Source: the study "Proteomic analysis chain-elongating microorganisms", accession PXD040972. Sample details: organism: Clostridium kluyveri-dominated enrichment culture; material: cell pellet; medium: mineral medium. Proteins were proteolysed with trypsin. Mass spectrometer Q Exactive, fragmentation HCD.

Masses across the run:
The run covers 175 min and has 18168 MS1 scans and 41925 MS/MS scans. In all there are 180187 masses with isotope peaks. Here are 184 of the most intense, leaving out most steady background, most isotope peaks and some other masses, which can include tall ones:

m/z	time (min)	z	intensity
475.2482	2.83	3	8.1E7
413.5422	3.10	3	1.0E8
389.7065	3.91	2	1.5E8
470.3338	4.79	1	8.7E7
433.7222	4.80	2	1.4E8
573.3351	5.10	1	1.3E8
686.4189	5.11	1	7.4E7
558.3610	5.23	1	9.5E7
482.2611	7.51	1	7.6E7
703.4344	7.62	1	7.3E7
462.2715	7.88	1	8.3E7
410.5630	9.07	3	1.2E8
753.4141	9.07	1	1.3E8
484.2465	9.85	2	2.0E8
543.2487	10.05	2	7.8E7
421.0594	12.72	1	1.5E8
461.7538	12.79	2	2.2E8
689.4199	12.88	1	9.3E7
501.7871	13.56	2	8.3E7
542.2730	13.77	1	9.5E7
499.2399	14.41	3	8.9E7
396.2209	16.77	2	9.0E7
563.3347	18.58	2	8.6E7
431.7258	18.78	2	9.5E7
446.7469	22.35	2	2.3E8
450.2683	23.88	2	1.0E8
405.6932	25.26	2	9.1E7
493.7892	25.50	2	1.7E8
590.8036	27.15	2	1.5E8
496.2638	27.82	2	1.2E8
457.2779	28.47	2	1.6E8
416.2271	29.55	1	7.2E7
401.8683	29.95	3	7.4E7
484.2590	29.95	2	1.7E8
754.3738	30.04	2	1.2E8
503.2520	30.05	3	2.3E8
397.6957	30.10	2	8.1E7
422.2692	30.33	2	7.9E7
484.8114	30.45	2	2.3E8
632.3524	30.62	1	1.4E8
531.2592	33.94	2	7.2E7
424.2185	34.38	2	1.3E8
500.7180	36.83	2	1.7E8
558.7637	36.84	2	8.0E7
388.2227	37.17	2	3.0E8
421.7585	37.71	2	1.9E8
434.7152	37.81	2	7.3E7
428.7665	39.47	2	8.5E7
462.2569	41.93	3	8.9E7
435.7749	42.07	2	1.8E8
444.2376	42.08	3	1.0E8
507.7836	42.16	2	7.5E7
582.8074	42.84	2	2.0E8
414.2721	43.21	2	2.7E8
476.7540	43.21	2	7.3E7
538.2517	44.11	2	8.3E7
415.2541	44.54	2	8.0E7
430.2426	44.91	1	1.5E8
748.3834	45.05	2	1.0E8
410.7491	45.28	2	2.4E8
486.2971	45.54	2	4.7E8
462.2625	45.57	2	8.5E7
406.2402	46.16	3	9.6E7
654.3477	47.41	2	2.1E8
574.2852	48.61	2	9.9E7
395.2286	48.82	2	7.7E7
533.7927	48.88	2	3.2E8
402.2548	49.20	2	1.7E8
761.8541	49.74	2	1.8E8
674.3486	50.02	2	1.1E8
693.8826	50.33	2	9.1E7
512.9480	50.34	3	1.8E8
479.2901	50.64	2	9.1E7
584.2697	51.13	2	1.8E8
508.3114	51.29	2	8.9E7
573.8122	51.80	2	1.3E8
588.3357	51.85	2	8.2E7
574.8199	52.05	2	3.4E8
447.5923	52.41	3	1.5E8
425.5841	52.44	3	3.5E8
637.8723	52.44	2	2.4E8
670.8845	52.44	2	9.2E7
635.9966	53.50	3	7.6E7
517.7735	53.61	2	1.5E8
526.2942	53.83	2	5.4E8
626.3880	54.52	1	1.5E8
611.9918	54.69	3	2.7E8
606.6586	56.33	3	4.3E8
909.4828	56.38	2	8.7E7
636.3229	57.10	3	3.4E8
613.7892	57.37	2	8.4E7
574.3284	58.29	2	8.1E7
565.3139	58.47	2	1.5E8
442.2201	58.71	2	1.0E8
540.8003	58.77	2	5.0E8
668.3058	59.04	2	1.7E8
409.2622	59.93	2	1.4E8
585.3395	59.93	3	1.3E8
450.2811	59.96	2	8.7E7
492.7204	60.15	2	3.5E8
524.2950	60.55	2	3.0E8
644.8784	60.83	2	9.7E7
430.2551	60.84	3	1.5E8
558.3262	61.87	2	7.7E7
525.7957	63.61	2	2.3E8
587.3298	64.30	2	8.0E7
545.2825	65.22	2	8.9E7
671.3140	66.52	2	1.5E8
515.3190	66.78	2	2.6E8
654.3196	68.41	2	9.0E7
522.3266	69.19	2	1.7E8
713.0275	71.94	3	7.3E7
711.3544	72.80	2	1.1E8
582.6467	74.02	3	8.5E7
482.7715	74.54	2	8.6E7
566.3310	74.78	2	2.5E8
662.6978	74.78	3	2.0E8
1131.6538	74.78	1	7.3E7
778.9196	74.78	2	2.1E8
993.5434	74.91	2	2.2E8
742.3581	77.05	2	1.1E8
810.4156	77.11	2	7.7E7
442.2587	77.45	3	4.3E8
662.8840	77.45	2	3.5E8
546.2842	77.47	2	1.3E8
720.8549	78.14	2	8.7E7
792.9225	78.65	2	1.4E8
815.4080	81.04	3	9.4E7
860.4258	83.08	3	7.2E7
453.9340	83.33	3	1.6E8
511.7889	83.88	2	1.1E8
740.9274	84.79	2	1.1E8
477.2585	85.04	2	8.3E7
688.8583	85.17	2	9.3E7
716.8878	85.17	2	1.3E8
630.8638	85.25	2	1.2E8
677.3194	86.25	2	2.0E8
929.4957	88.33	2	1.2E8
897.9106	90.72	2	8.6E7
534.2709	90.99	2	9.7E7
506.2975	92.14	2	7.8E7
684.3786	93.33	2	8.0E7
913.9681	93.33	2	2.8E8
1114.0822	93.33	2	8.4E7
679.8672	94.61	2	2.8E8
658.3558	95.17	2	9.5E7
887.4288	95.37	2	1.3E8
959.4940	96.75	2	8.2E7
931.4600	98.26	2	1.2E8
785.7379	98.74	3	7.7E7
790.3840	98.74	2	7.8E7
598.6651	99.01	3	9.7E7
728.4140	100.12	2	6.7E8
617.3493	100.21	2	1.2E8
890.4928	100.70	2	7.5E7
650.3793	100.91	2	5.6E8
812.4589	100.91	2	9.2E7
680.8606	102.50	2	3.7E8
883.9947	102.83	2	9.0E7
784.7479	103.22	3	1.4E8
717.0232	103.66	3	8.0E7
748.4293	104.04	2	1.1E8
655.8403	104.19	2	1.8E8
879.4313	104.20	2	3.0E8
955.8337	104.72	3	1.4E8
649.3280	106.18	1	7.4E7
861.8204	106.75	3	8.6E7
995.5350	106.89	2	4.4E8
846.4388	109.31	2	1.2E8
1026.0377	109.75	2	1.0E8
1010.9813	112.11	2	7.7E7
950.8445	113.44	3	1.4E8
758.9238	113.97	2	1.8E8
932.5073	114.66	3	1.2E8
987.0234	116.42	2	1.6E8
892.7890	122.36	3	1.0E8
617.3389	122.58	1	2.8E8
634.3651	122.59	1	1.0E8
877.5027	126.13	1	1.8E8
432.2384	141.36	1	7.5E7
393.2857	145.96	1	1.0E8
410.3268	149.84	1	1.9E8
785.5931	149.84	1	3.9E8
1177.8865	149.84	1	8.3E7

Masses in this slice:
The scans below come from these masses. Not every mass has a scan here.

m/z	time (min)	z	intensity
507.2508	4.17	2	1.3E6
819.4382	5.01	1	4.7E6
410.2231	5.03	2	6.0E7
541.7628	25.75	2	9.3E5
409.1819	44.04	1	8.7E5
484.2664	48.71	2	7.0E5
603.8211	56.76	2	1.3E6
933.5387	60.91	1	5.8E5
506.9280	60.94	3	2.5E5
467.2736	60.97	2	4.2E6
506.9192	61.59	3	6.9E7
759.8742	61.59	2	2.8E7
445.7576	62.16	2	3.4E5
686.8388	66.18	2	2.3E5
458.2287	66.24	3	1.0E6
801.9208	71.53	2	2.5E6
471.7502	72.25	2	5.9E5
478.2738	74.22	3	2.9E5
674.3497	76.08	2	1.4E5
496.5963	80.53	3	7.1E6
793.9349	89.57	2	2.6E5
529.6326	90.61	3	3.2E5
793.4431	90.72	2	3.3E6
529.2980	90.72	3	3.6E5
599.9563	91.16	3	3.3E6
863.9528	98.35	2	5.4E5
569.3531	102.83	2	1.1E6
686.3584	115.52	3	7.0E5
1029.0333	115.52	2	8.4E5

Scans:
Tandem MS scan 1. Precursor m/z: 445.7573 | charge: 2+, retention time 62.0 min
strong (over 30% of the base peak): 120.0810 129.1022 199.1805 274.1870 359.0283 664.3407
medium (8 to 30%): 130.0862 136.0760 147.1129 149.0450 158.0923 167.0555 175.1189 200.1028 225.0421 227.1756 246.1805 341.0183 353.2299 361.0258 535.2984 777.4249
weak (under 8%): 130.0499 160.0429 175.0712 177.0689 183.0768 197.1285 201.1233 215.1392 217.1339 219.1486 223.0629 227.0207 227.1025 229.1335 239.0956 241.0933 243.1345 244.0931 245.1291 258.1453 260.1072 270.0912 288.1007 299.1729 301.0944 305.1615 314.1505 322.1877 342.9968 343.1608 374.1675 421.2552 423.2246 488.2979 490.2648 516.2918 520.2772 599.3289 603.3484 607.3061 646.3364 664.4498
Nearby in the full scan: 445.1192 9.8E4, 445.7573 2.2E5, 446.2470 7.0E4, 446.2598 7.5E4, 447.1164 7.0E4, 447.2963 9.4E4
Fragment ions: y5 664.3407; a2 199.1805; imm(F) 120.0810; y1 175.1189; y6 777.4249; y4 535.2984; b2 227.1756; y1-NH3 158.0923; y2-NH3 305.1615; y2 322.1877; y5-H2O 646.3364; y3 421.2552; int ENV 343.1608
Best candidate: ILENVFR (prob. 98%)

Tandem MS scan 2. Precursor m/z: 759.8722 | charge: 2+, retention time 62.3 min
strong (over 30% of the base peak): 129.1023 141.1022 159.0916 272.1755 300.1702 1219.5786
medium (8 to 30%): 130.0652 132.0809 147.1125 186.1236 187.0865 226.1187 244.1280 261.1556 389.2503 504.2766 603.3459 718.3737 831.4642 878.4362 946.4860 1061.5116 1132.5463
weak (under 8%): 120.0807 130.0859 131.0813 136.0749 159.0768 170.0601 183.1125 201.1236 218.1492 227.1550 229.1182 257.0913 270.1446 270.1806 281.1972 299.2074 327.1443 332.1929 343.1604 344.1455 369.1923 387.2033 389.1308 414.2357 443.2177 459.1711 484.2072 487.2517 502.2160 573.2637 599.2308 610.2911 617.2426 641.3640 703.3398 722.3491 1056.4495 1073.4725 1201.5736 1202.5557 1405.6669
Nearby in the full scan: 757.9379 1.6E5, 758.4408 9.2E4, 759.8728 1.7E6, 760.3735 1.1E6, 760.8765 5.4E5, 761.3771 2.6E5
Fragment ions: y11 1219.5786; a2 272.1755; y1-H2O 129.1023; imm(W) 159.0916; b2 300.1702; y3 389.2503; y5 603.3459; y4 504.2766; y2 261.1556; y10 1132.5463; y9 1061.5116; y8 946.4860; y7 831.4642; y6 718.3737; y1 147.1125; y2-NH3 244.1280; b3 387.2033; int DDLD 459.1711; y11-H2O 1201.5736; y11-NH3 1202.5557; int SADD 389.1308; int DDL 344.1455; y1-NH3 130.0859; int SA 159.0768; b3-H2O 369.1923; y11++ 610.2911; int DL-CO 201.1236; y12++ 703.3398; int DL 229.1182; y12 1405.6669; int SA-CO 131.0813; y4-NH3 487.2517; b5 573.2637
Best candidate: IWSADDLDVDKNK (prob. 99%)
Likely co-fragmented peptide: GKLDNLGVNFENAK [z=2] - b2 186.1236; y2 218.1492; b3 299.2074; y3 332.1929; b4 414.2357; b6 641.3640; y6 722.3491; y8 878.4362

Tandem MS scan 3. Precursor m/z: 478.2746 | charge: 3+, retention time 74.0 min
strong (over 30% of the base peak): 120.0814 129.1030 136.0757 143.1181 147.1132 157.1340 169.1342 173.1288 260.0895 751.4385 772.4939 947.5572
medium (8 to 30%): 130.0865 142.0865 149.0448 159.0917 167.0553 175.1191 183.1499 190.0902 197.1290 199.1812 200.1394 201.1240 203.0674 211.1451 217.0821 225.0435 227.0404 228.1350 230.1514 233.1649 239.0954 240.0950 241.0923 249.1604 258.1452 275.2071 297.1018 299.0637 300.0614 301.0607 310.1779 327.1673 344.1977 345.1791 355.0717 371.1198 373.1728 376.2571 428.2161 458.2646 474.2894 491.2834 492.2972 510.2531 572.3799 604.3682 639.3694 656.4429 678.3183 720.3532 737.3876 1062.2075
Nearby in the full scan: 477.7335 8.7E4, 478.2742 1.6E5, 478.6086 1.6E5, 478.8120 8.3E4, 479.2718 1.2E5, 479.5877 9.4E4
Fragment ions: imm(F) 120.0814; y1-H2O 129.1030; y8 947.5572; y1 147.1132; int SDG 260.0895; y6 751.4385; a2 173.1288; b2 201.1240; y4 491.2834; y1-NH3 130.0865; b4 373.1728; y3 376.2571; y2 275.2071; a4 345.1791; int IDTK 458.2646; int PVF 344.1977; y5 604.3682
Best candidate: LSDGIPVFIDTKK (prob. 99%)

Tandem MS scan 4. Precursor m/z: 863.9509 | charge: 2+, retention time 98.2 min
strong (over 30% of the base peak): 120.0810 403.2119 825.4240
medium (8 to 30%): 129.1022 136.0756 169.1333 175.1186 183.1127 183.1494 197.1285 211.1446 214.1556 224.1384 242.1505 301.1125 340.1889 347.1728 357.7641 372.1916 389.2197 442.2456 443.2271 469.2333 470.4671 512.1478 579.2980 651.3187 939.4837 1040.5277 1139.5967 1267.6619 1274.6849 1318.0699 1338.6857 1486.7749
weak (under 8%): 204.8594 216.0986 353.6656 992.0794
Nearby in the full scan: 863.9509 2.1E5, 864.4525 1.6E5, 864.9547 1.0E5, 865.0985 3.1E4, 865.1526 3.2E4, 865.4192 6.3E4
Fragment ions: y3 403.2119; y7 825.4240; imm(F) 120.0810; a2 214.1556; y9 1040.5277; b3-NH3 372.1916; y10 1139.5967; int PI-CO 183.1494; b2 242.1505; y1 175.1186; b3 389.2197; b4-NH3 443.2271; y8 939.4837; y11 1267.6619; int PPIDPM 651.3187; y12 1338.6857; int FAQ 347.1728; int PI 211.1446; b4-H2O 442.2456; b2-H2O 224.1384; int TN 216.0986
Best candidate: QLFAQVTNPPIDPMR (prob. 99%)

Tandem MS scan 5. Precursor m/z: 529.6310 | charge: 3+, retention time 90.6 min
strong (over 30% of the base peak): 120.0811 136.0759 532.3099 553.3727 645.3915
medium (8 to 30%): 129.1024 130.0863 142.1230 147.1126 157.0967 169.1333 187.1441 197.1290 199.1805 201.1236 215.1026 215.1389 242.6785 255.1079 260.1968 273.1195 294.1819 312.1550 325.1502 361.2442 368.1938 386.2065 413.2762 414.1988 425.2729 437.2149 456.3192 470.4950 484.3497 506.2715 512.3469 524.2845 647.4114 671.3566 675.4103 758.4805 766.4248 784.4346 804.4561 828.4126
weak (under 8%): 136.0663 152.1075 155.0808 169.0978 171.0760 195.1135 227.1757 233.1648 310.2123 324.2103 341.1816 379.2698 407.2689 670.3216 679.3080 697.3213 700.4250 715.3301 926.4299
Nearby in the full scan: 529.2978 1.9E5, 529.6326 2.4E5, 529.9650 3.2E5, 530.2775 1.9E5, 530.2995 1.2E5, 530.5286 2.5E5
Fragment ions: y5 532.3099; y6 645.3915; y1-H2O 129.1024; y1 147.1126; y1-NH3 130.0863; int GNT 273.1195; y2 260.1968; y7 758.4805; b2 215.1026; int GNT-H2O 255.1079; b9 828.4126; int LGNT 386.2065; y3 361.2442; int PSGTA 414.1988; b8-H2O 697.3213; b8 715.3301
Best candidate: VDSPSGTALLLGNTIK with an M+1 precursor (prob. 99%)

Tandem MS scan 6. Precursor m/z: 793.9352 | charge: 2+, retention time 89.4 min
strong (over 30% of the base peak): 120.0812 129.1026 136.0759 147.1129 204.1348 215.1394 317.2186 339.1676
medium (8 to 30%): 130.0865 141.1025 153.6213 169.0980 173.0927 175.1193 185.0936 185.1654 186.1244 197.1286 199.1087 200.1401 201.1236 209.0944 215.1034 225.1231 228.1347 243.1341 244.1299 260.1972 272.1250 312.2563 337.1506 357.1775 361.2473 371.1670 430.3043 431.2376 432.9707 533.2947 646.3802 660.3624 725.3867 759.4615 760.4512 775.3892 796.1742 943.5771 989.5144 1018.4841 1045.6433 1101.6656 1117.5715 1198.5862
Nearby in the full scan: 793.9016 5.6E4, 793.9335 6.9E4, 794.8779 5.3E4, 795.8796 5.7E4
Fragment ions: y1-H2O 129.1026; y1 147.1129; y6 646.3802; y5 533.2947; y7 759.4615; int SPS 272.1250; y1-NH3 130.0865; y3 361.2473; y9 943.5771; b2 215.1034; y11 1101.6656; y2 260.1972
Best candidate: VDSPSGTALLLGN[Deamidated]TIK (prob. 98%)

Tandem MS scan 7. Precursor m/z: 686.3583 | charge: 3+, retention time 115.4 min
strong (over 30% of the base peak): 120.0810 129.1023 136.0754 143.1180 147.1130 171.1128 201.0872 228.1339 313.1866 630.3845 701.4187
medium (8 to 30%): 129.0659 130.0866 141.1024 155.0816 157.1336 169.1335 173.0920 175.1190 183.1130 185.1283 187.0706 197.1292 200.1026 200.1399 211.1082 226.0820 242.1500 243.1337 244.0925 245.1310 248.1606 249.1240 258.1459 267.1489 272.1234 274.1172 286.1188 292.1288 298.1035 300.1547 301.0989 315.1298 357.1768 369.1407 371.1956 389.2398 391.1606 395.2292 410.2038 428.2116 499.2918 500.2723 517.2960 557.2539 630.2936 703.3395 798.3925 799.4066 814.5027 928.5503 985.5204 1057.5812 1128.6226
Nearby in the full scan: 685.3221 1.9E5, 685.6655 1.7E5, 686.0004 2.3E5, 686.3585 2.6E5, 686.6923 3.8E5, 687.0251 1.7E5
Fragment ions: y6 701.4187; b2 171.1128; y1-H2O 129.1023; a2 143.1180; y5 630.3845; int AQL 313.1866; y1 147.1130; int DAQ 315.1298; y4 517.2960; y10 1128.6226; y3 389.2398; y8 928.5503; b8 798.3925; y1-NH3 130.0866; y9 1057.5812; y7 814.5027; y4-NH3 500.2723; int DAQL 428.2116; int ENI 357.1768; b3 300.1547; y2-H2O 258.1459; b6 557.2539; int AEA 272.1234; b4 371.1956; y4-H2O 499.2918
Best candidate: VAEADAQLMAENIALQLEK (prob. 99%)

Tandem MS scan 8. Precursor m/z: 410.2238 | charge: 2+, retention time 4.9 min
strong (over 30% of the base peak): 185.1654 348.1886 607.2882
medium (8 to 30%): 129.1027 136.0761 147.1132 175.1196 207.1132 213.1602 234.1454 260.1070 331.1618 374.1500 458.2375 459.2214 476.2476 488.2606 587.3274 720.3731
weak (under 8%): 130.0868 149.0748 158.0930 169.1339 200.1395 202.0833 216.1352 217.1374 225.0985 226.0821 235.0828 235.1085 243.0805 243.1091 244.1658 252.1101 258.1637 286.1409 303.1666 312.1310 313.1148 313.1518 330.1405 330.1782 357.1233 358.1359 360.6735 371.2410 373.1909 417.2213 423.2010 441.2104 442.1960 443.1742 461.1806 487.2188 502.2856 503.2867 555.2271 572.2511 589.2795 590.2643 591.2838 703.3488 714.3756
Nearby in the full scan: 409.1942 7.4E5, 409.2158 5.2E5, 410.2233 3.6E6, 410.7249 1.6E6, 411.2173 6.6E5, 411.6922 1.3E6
Fragment ions: a2 185.1654; y5 607.2882; y3 348.1886; int MQ 260.1070; y4-NH3 459.2214; y6 720.3731; y1-H2O 129.1027; b2 213.1602; y2 234.1454; y3-NH3 331.1618; y4 476.2476; y1 147.1132; y4-H2O 458.2375; int MQN 374.1500; y5-NH3 590.2643; int QN 243.1091; y1-NH3 130.0868; y3-H2O 330.1782; y2-H2O 216.1352; y5-H2O 589.2795; int MQNS 461.1806; int NS 202.0833; int QNS 330.1405; y6-NH3 703.3488; int QNS-H2O 312.1310; int IMQ 373.1909
Best candidate: VIMQNSK (prob. 99%)

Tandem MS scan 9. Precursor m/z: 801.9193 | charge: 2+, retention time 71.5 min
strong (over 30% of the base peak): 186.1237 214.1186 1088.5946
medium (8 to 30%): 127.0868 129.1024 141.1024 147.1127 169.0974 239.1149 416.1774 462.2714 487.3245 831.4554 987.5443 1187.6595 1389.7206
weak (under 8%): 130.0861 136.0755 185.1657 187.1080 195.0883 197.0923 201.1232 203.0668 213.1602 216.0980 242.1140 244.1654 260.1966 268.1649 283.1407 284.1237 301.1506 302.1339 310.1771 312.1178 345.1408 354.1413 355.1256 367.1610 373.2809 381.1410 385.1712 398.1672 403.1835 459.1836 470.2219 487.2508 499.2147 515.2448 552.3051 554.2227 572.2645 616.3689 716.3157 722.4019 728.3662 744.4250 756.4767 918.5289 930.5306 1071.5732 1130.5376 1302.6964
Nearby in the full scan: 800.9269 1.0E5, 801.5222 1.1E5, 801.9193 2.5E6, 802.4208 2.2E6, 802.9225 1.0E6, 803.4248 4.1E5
Fragment ions: a2 186.1237; b2 214.1186; y10 1088.5946; y7 831.4554; y9 987.5443; b4 416.1774; y13 1389.7206; int VS-H2O 169.0974; y4 487.3245; y1 147.1127; y11 1187.6595; y1-H2O 129.1024; int VSD 302.1339; b3-NH3 284.1237; y5 616.3689; y12 1302.6964; b2-NH3 197.0923; b3 301.1506; b4-H2O 398.1672; int SDVT 403.1835; y8 930.5306; y2 260.1966; int SQ 216.0980; y1-NH3 130.0861; y6 744.4250; int VT 201.1232; a5 487.2508; int SD 203.0668; y3 373.2809; int VS 187.1080; b3-H2O 283.1407; b5 515.2448; y10-NH3 1071.5732; int SQE 345.1408; int SQEN 459.1836
Best candidate: NVSDVTGVSQENLLK (prob. 99%)

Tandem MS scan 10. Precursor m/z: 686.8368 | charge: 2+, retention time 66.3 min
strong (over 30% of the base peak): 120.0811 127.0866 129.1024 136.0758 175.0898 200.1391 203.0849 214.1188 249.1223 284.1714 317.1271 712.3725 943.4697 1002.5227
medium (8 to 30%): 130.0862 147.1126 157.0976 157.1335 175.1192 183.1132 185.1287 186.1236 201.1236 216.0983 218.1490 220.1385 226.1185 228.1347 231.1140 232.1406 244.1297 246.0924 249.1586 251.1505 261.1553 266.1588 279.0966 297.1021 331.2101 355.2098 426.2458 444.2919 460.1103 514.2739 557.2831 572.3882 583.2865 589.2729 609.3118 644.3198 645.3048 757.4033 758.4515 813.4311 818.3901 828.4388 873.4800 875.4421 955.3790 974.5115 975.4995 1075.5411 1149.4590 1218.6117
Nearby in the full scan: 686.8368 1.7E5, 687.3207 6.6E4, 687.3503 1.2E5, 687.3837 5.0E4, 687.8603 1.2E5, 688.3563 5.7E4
Fragment ions: y1-H2O 129.1024; y9 943.4697; a2 175.0898; b3 317.1271; b2 203.0849; y2 284.1714; y6 644.3198; y1 147.1126; y1-NH3 130.0862; y4 426.2458; y5 557.2831; y8 828.4388; y7 757.4033; y3 355.2098; y2-H2O 266.1588
Best candidate: AMNIDALSMAAHK (prob. 99%)

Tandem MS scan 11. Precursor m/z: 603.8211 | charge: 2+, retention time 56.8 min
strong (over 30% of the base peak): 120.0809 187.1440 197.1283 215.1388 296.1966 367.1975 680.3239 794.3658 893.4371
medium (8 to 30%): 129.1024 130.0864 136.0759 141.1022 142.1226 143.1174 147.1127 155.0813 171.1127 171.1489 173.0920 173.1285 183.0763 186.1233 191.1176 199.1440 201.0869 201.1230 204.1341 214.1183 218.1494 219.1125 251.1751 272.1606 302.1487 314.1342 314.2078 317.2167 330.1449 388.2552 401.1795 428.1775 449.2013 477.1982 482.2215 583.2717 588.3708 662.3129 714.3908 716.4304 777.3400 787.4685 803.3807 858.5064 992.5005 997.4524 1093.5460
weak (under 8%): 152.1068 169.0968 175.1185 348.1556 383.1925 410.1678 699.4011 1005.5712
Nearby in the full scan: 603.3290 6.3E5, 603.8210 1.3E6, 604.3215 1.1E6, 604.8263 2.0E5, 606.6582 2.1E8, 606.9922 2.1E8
Fragment ions: y6 680.3239; b2-H2O 197.1283; b3-H2O 296.1966; a2 187.1440; y7 794.3658; y3 367.1975; b2 215.1388; y8 893.4371; y2-H2O 186.1233; int TV-CO 173.1285; y9 992.5005; int PTD 314.1342; y1-H2O 129.1024; int TV 201.1230; int VV-CO 171.1489; y2 204.1341; y1 147.1127; y4 482.2215; int VV 199.1440; y1-NH3 130.0864; int VN 214.1183; y10 1093.5460; y6-H2O 662.3129; int NPTD 428.1775; imm(Y) 136.0759; y5 583.2717; int PTDY 477.1982; b3 314.2078; y7-NH3 777.3400
Best candidate: ITVVNPTDYGK (prob. 99%)

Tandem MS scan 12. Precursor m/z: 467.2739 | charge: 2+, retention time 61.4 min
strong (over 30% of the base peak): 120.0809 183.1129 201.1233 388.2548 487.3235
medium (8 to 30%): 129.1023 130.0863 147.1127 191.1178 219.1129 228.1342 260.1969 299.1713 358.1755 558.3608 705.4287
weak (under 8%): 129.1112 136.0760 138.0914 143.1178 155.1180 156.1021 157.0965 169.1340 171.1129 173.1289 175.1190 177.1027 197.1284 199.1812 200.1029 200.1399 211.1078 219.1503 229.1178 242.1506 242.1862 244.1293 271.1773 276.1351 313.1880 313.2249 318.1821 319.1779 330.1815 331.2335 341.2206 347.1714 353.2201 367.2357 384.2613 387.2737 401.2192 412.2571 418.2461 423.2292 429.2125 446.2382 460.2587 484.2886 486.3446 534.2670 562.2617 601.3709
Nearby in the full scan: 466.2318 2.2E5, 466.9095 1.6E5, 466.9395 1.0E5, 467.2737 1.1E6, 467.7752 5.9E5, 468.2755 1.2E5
Fragment ions: imm(F) 120.0809; a2 201.1233; y4 388.2548; y5 487.3235; y6 558.3608; y7 705.4287; b3-H2O 358.1755; y1 147.1127; y1-H2O 129.1023; y2 260.1969; int AVG 228.1342; int FA-CO 191.1178; y1-NH3 130.0863; int FA 219.1129; int AVGA 299.1713; b2 229.1178; y3 331.2335; b2-H2O 211.1078; y3-H2O 313.2249; b4-H2O 429.2125; int AV-CO 143.1178; y2-H2O 242.1862; int VG 157.0965; int AV 171.1129; int GAL 242.1506; int VGAL 341.2206; int VFA 318.1821; y7++ 353.2201
Best candidate: EVFAVGALK (prob. 99%)

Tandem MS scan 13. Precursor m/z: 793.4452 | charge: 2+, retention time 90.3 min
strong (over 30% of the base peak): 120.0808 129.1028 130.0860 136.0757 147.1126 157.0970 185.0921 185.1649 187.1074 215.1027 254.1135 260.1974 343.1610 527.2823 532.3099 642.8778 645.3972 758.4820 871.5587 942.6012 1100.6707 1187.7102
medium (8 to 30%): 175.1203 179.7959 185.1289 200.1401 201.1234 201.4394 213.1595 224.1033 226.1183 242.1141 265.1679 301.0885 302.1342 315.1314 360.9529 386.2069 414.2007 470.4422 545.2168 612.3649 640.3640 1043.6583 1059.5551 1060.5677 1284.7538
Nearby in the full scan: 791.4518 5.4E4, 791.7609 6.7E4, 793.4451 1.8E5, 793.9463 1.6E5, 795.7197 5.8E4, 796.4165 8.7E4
Against scan 6, this peptide measures about 0.98 Da lighter. Shared peaks include that scan's b2, y1 and y2. Shifted by that mass: scan 6's y5 to 532.3099, y6 to 645.3972, y7 to 758.4820, y9 to 942.6012, y11 to 1100.6707.
Fragment ions: y5 532.3099; y6 645.3972; y1-H2O 129.1028; y7 758.4820; y8 871.5587; y11 1100.6707; y9 942.6012; b2 215.1027; int SP 185.0921; y1-NH3 130.0860; y12 1187.7102; int SP-CO 157.0970; y1 147.1126; int PSGTAL 527.2823; int PSGT 343.1610; y13++ 642.8778; a2 187.1074; y2 260.1974; y13 1284.7538; y10 1043.6583; int AL 185.1289; int PSGTA 414.2007; b3 302.1342; int LGNT 386.2069; int PSG-H2O 224.1033; int PSG 242.1141
Best candidate: VDSPSGTALLLGNTIK (prob. 99%)

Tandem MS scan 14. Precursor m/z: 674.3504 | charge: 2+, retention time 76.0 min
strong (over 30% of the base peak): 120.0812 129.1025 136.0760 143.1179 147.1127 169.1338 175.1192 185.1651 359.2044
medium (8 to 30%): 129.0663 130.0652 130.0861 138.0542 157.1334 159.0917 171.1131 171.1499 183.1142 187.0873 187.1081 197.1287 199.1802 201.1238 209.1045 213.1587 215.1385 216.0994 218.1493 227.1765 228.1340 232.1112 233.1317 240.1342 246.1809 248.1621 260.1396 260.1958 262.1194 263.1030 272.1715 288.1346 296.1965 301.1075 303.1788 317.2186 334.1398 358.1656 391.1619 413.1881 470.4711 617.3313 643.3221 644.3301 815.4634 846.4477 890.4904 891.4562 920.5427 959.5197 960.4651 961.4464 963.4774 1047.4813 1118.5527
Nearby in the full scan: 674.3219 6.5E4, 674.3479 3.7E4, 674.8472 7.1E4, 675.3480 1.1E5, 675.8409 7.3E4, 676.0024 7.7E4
Fragment ions: no ion series assigned
Best candidate: unknown

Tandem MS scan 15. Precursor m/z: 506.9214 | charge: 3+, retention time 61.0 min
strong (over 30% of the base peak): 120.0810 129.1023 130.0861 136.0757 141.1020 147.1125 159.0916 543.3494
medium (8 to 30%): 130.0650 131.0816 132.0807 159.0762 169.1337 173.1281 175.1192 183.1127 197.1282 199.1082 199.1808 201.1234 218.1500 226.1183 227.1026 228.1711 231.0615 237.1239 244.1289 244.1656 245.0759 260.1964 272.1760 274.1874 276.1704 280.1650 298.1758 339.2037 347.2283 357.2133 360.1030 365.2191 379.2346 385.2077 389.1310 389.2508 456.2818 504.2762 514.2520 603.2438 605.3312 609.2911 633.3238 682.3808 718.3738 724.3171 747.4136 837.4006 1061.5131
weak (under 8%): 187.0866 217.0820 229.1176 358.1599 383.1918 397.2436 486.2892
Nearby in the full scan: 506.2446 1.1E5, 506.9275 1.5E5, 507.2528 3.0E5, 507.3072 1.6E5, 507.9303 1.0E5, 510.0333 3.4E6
The same neutral mass as scan 2, in a different charge state. The peaks in common include scan 2's y1, y3, y4, y6 and y9.
Fragment ions: y1-H2O 129.1023; y1 147.1125; y1-NH3 130.0861; imm(W) 159.0916; a2 272.1760; y2++ 131.0816; y2-NH3 244.1289; y4 504.2762; y6 718.3738; y9 1061.5131; y3 389.2508
Best candidate: IWSADDLDVDKNK (prob. 95%)

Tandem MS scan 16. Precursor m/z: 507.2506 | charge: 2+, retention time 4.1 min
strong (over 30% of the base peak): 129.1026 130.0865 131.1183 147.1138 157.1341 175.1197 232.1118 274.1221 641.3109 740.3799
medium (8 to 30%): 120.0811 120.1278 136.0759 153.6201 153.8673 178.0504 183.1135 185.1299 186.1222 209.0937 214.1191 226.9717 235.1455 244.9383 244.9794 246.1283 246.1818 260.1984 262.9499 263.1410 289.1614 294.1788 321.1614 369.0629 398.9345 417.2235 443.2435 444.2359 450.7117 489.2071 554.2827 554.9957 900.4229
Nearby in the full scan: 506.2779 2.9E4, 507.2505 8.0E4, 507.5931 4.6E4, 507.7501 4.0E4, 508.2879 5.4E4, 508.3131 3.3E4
Fragment ions: y5 641.3109; y6 740.3799; b2 274.1221; y1 175.1197; y7++ 450.7117; y4 554.2827; y3 417.2235; y7 900.4229; y5++ 321.1614; a2 246.1283; y2 289.1614
Best candidate: LC[Carbamidomethyl]VSHQNR (prob. 99%)

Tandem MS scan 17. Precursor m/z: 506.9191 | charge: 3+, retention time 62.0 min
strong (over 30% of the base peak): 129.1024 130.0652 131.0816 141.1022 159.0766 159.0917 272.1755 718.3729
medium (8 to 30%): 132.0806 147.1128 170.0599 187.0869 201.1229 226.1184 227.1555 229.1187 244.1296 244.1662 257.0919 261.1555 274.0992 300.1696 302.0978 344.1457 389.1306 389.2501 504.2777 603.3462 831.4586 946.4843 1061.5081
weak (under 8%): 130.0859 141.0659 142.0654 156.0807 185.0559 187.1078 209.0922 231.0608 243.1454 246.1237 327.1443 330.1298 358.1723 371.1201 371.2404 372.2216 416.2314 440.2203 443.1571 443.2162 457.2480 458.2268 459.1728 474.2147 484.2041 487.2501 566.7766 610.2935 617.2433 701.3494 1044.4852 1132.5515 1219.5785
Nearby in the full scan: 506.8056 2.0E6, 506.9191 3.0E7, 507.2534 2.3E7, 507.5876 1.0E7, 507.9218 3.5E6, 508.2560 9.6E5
Same neutral mass as scan 2, in a different charge state and at about the same time. Shared peaks include scan 2's y5, y6, y7, y8, y9, y10, y11 and y11++.
Fragment ions: imm(W) 159.0917; y2++ 131.0816; a2 272.1755; y1-H2O 129.1024; int SA 159.0766; y6 718.3729; y2 261.1555; y4 504.2777; y3 389.2501; y5 603.3462; y2-NH3 244.1296; int SADD 389.1306; y9 1061.5081; b2 300.1696; y7 831.4586; int ADD 302.0978; y8 946.4843; int DDL 344.1457; int DL-CO 201.1229; y1 147.1128; int DL 229.1187; y10 1132.5515; int DD 231.0608; int DDLD 459.1728; y11 1219.5785; y1-NH3 130.0859; y4-NH3 487.2501; y11++ 610.2935; y3-NH3 372.2216; y2-H2O 243.1454; y6-NH3 701.3494; int DVDK 458.2268; y10++ 566.7766; y7++ 416.2314; int DKN 358.1723; y3-H2O 371.2404; int SA-H2O 141.0659; y9-NH3 1044.4852; int DVD 330.1298; int DLDV 443.2162
Best candidate: IWSADDLDVDKNK (prob. 98%)

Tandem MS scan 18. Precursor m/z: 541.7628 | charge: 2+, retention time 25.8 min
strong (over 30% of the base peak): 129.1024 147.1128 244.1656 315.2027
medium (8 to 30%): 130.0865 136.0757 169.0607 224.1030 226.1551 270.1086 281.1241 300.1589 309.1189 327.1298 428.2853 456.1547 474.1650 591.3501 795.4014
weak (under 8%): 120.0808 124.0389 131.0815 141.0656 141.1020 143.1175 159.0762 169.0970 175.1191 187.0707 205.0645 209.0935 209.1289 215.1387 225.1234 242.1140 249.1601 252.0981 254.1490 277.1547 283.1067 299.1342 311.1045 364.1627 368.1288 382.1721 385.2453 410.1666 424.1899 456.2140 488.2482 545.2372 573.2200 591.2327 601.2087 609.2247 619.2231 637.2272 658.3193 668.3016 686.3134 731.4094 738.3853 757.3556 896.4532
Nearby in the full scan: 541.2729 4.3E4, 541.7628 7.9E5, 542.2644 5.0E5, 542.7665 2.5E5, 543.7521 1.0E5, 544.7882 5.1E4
Fragment ions: y2 244.1656; y3 315.2027; y1-H2O 129.1024; y1 147.1128; b5-H2O 474.1650; y2-H2O 226.1551; b4-H2O 327.1298; y1-NH3 130.0865; y5 591.3501; b2-H2O 169.0607; imm(Y) 136.0757; y4 428.2853; y7 795.4014; b3-H2O 270.1086; y7-CH4SO 731.4094; int AP-CO 141.1020; a2 159.0762; int AP 169.0970; int GM[Oxidation] 205.0645; int GM[Oxidation]Y 368.1288; int YL 277.1547; b2 187.0707; int YL-CO 249.1601; y6 738.3853; int M[Oxidation]YL 424.1899; b6-H2O 637.2272; int M[Oxidation]Y 311.1045; y8 896.4532
Best candidate: EGTGM[Oxidation]YLAPK (prob. 99%)

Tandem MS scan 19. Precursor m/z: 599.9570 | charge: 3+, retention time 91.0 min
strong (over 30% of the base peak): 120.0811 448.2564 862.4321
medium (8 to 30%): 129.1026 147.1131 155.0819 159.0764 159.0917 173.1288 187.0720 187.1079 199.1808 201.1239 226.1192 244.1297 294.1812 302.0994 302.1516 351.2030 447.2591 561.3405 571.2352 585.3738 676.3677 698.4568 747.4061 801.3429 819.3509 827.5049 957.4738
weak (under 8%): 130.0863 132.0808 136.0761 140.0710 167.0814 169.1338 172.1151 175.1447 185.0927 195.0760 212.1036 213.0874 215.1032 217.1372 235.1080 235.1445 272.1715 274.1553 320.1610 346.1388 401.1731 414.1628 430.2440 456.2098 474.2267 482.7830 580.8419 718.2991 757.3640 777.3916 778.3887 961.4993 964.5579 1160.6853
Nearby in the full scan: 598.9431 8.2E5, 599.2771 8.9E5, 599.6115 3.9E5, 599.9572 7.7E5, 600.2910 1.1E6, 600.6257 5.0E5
Fragment ions: no ion series assigned
Best candidate: unassigned

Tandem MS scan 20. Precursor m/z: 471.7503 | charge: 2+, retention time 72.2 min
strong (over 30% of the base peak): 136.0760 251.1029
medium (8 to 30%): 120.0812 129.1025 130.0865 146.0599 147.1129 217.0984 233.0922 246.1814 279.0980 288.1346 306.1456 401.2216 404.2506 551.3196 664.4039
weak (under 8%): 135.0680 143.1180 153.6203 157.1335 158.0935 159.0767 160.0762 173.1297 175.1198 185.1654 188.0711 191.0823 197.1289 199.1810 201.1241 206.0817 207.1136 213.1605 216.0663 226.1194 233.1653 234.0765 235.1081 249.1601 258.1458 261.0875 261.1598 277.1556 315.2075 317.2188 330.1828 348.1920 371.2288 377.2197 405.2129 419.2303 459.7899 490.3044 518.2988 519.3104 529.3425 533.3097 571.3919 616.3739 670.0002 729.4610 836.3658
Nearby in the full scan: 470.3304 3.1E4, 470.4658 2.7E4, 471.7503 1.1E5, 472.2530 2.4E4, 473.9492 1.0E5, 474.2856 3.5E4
Fragment ions: a2 251.1029; imm(Y) 136.0760; y6 664.4039; y5 551.3196; y4 404.2506; imm(F) 120.0812; y1 147.1129; b2 279.0980; y2 246.1814; y1-H2O 129.1025; int FSA-H2O 288.1346; y1-NH3 130.0865; int FSA 306.1456; int FS-H2O 217.0984; int LF 261.1598; int YL-CO 249.1601; y3 317.2188; int LF-CO 233.1653; int LFS 348.1920; int LFS-H2O 330.1828; int FSAV 405.2129; int SAV 258.1458; int FS-CO 207.1136; b2-H2O 261.0875; int SA 159.0767; int LFSA 419.2303; int FS 235.1081; int YL 277.1556; y5-H2O 533.3097
Best candidate: DYLFSAVK (prob. 98%)

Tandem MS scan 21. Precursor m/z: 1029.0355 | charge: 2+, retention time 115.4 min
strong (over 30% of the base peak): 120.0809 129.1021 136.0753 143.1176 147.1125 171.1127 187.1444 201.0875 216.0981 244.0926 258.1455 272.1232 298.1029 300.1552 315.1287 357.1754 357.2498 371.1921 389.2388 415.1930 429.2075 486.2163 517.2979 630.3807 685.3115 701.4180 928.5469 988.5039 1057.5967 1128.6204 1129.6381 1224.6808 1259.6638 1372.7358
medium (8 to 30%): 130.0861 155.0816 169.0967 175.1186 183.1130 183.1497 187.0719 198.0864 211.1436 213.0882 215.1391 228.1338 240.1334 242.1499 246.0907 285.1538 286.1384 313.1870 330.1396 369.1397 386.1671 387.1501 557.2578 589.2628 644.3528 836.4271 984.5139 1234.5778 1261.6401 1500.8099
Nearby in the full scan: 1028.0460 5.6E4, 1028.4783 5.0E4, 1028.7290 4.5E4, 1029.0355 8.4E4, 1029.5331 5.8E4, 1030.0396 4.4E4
Same neutral mass as scan 7, in a different charge state and at about the same time. The peaks in common include scan 7's y1, y3, y4, y5, y6, y8, y9 and y10.
Fragment ions: y1-H2O 129.1021; y10 1128.6204; y11 1259.6638; b2 171.1127; b3 300.1552; y1 147.1125; y5 630.3807; y6 701.4180; b5 486.2163; y12 1372.7358; a2 143.1176; y4 517.2979; y3 389.2388; int AEA 272.1232; int DAQ 315.1287; y8 928.5469; y9 1057.5967; int ENI 357.1754; b4 371.1921; b7 685.3115; y2-H2O 258.1455; int AQL 313.1870; int ADAQ 386.1671; int AEAD 387.1501; y13 1500.8099; y1-NH3 130.0861; b6 557.2578
Best candidate: VAEADAQLMAENIALQLEK (prob. 99%)

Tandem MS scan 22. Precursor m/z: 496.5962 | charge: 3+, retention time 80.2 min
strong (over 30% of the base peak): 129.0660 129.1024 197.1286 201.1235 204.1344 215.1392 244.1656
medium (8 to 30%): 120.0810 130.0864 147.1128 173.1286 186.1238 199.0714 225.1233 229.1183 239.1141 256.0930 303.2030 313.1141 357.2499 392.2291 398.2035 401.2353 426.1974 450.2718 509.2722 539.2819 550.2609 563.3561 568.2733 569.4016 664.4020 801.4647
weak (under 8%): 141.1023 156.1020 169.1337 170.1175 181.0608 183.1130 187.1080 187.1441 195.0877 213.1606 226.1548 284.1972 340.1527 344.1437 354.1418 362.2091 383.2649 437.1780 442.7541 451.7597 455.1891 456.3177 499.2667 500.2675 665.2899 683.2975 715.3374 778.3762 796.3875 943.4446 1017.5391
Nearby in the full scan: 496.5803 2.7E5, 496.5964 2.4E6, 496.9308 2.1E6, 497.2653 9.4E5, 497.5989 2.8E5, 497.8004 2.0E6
Fragment ions: y2 204.1344; y1-H2O 129.1024; a2 215.1392; y1 147.1128; y1-NH3 130.0864; y6 664.4020; imm(F) 120.0810; y3 303.2030; y2-H2O 186.1238; b2-H2O 225.1233; y4 450.2718; y7++ 401.2353; y5 563.3561; y9++ 509.2722; y7-H2O++ 392.2291; y7 801.4647; int DTHT 455.1891; b3-H2O 340.1527; y8++ 451.7597; y9 1017.5391; int TIF 362.2091; y8-H2O++ 442.7541; y2-NH3 187.1080; int DID 344.1437; y9-H2O++ 500.2675; int DTH 354.1418; int HTIF 499.2667
Best candidate: EIDIDTHTIFVGK (prob. 99%)

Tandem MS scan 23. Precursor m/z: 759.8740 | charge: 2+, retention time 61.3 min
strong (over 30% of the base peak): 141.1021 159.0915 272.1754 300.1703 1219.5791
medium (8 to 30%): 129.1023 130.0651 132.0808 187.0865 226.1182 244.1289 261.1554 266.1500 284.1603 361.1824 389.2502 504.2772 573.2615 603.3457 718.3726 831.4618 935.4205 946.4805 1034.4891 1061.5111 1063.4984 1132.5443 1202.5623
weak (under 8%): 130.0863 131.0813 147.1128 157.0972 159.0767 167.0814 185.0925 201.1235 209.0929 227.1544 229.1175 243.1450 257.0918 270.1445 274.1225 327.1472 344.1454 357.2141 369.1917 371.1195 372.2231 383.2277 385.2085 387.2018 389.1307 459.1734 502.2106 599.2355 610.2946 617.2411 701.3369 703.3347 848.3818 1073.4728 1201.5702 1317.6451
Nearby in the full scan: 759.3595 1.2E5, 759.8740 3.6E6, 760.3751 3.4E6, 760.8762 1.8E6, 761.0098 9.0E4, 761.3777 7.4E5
Same neutral mass as scan 17, at another charge. The peaks in common include scan 17's y5, y6, y7, y8, y9, y10, y11 and y11++.
Fragment ions: a2 272.1754; y11 1219.5791; imm(W) 159.0915; b2 300.1703; y1-H2O 129.1023; y4 504.2772; y3 389.2502; y5 603.3457; y2 261.1554; y10 1132.5443; y9 1061.5111; b5 573.2615; y7 831.4618; y6 718.3726; y2-NH3 244.1289; y8 946.4805; y11-NH3 1202.5623; y1-NH3 130.0863; b3 387.2018; int DDLD 459.1734; y11++ 610.2946; y1 147.1128; int SADD 389.1307; int DDL 344.1454; b3-H2O 369.1917; y11-H2O 1201.5702; int DL-CO 201.1235; int SA 159.0767; int DL 229.1175; y3-NH3 372.2231; y12++ 703.3347; int SA-CO 131.0813; y2-H2O 243.1450
Best candidate: IWSADDLDVDKNK (prob. 99%)

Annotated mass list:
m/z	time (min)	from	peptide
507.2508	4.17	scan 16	LC[Carbamidomethyl]VSHQNR
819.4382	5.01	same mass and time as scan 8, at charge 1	VIMQNSK
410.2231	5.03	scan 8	VIMQNSK
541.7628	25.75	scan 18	EGTGM[Oxidation]YLAPK
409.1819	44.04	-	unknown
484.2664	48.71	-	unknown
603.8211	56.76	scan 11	ITVVNPTDYGK
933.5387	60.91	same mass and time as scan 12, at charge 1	EVFAVGALK
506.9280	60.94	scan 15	IWSADDLDVDKNK
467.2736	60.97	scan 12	EVFAVGALK
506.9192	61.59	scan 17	IWSADDLDVDKNK
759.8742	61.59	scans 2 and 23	IWSADDLDVDKNK
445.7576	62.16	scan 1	ILENVFR
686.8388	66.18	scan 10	AMNIDALSMAAHK
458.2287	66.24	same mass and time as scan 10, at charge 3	AMNIDALSMAAHK
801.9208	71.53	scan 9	NVSDVTGVSQENLLK
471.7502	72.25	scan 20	DYLFSAVK
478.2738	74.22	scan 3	LSDGIPVFIDTKK
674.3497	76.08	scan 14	unknown
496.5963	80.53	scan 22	EIDIDTHTIFVGK
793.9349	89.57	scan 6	VDSPSGTALLLGN[Deamidated]TIK
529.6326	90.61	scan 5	VDSPSGTALLLGNTIK with an M+1 precursor
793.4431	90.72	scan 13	VDSPSGTALLLGNTIK
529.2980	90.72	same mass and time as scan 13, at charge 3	VDSPSGTALLLGNTIK
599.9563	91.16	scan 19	unknown
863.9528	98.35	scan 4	QLFAQVTNPPIDPMR
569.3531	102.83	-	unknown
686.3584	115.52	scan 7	VAEADAQLMAENIALQLEK
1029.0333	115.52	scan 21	VAEADAQLMAENIALQLEK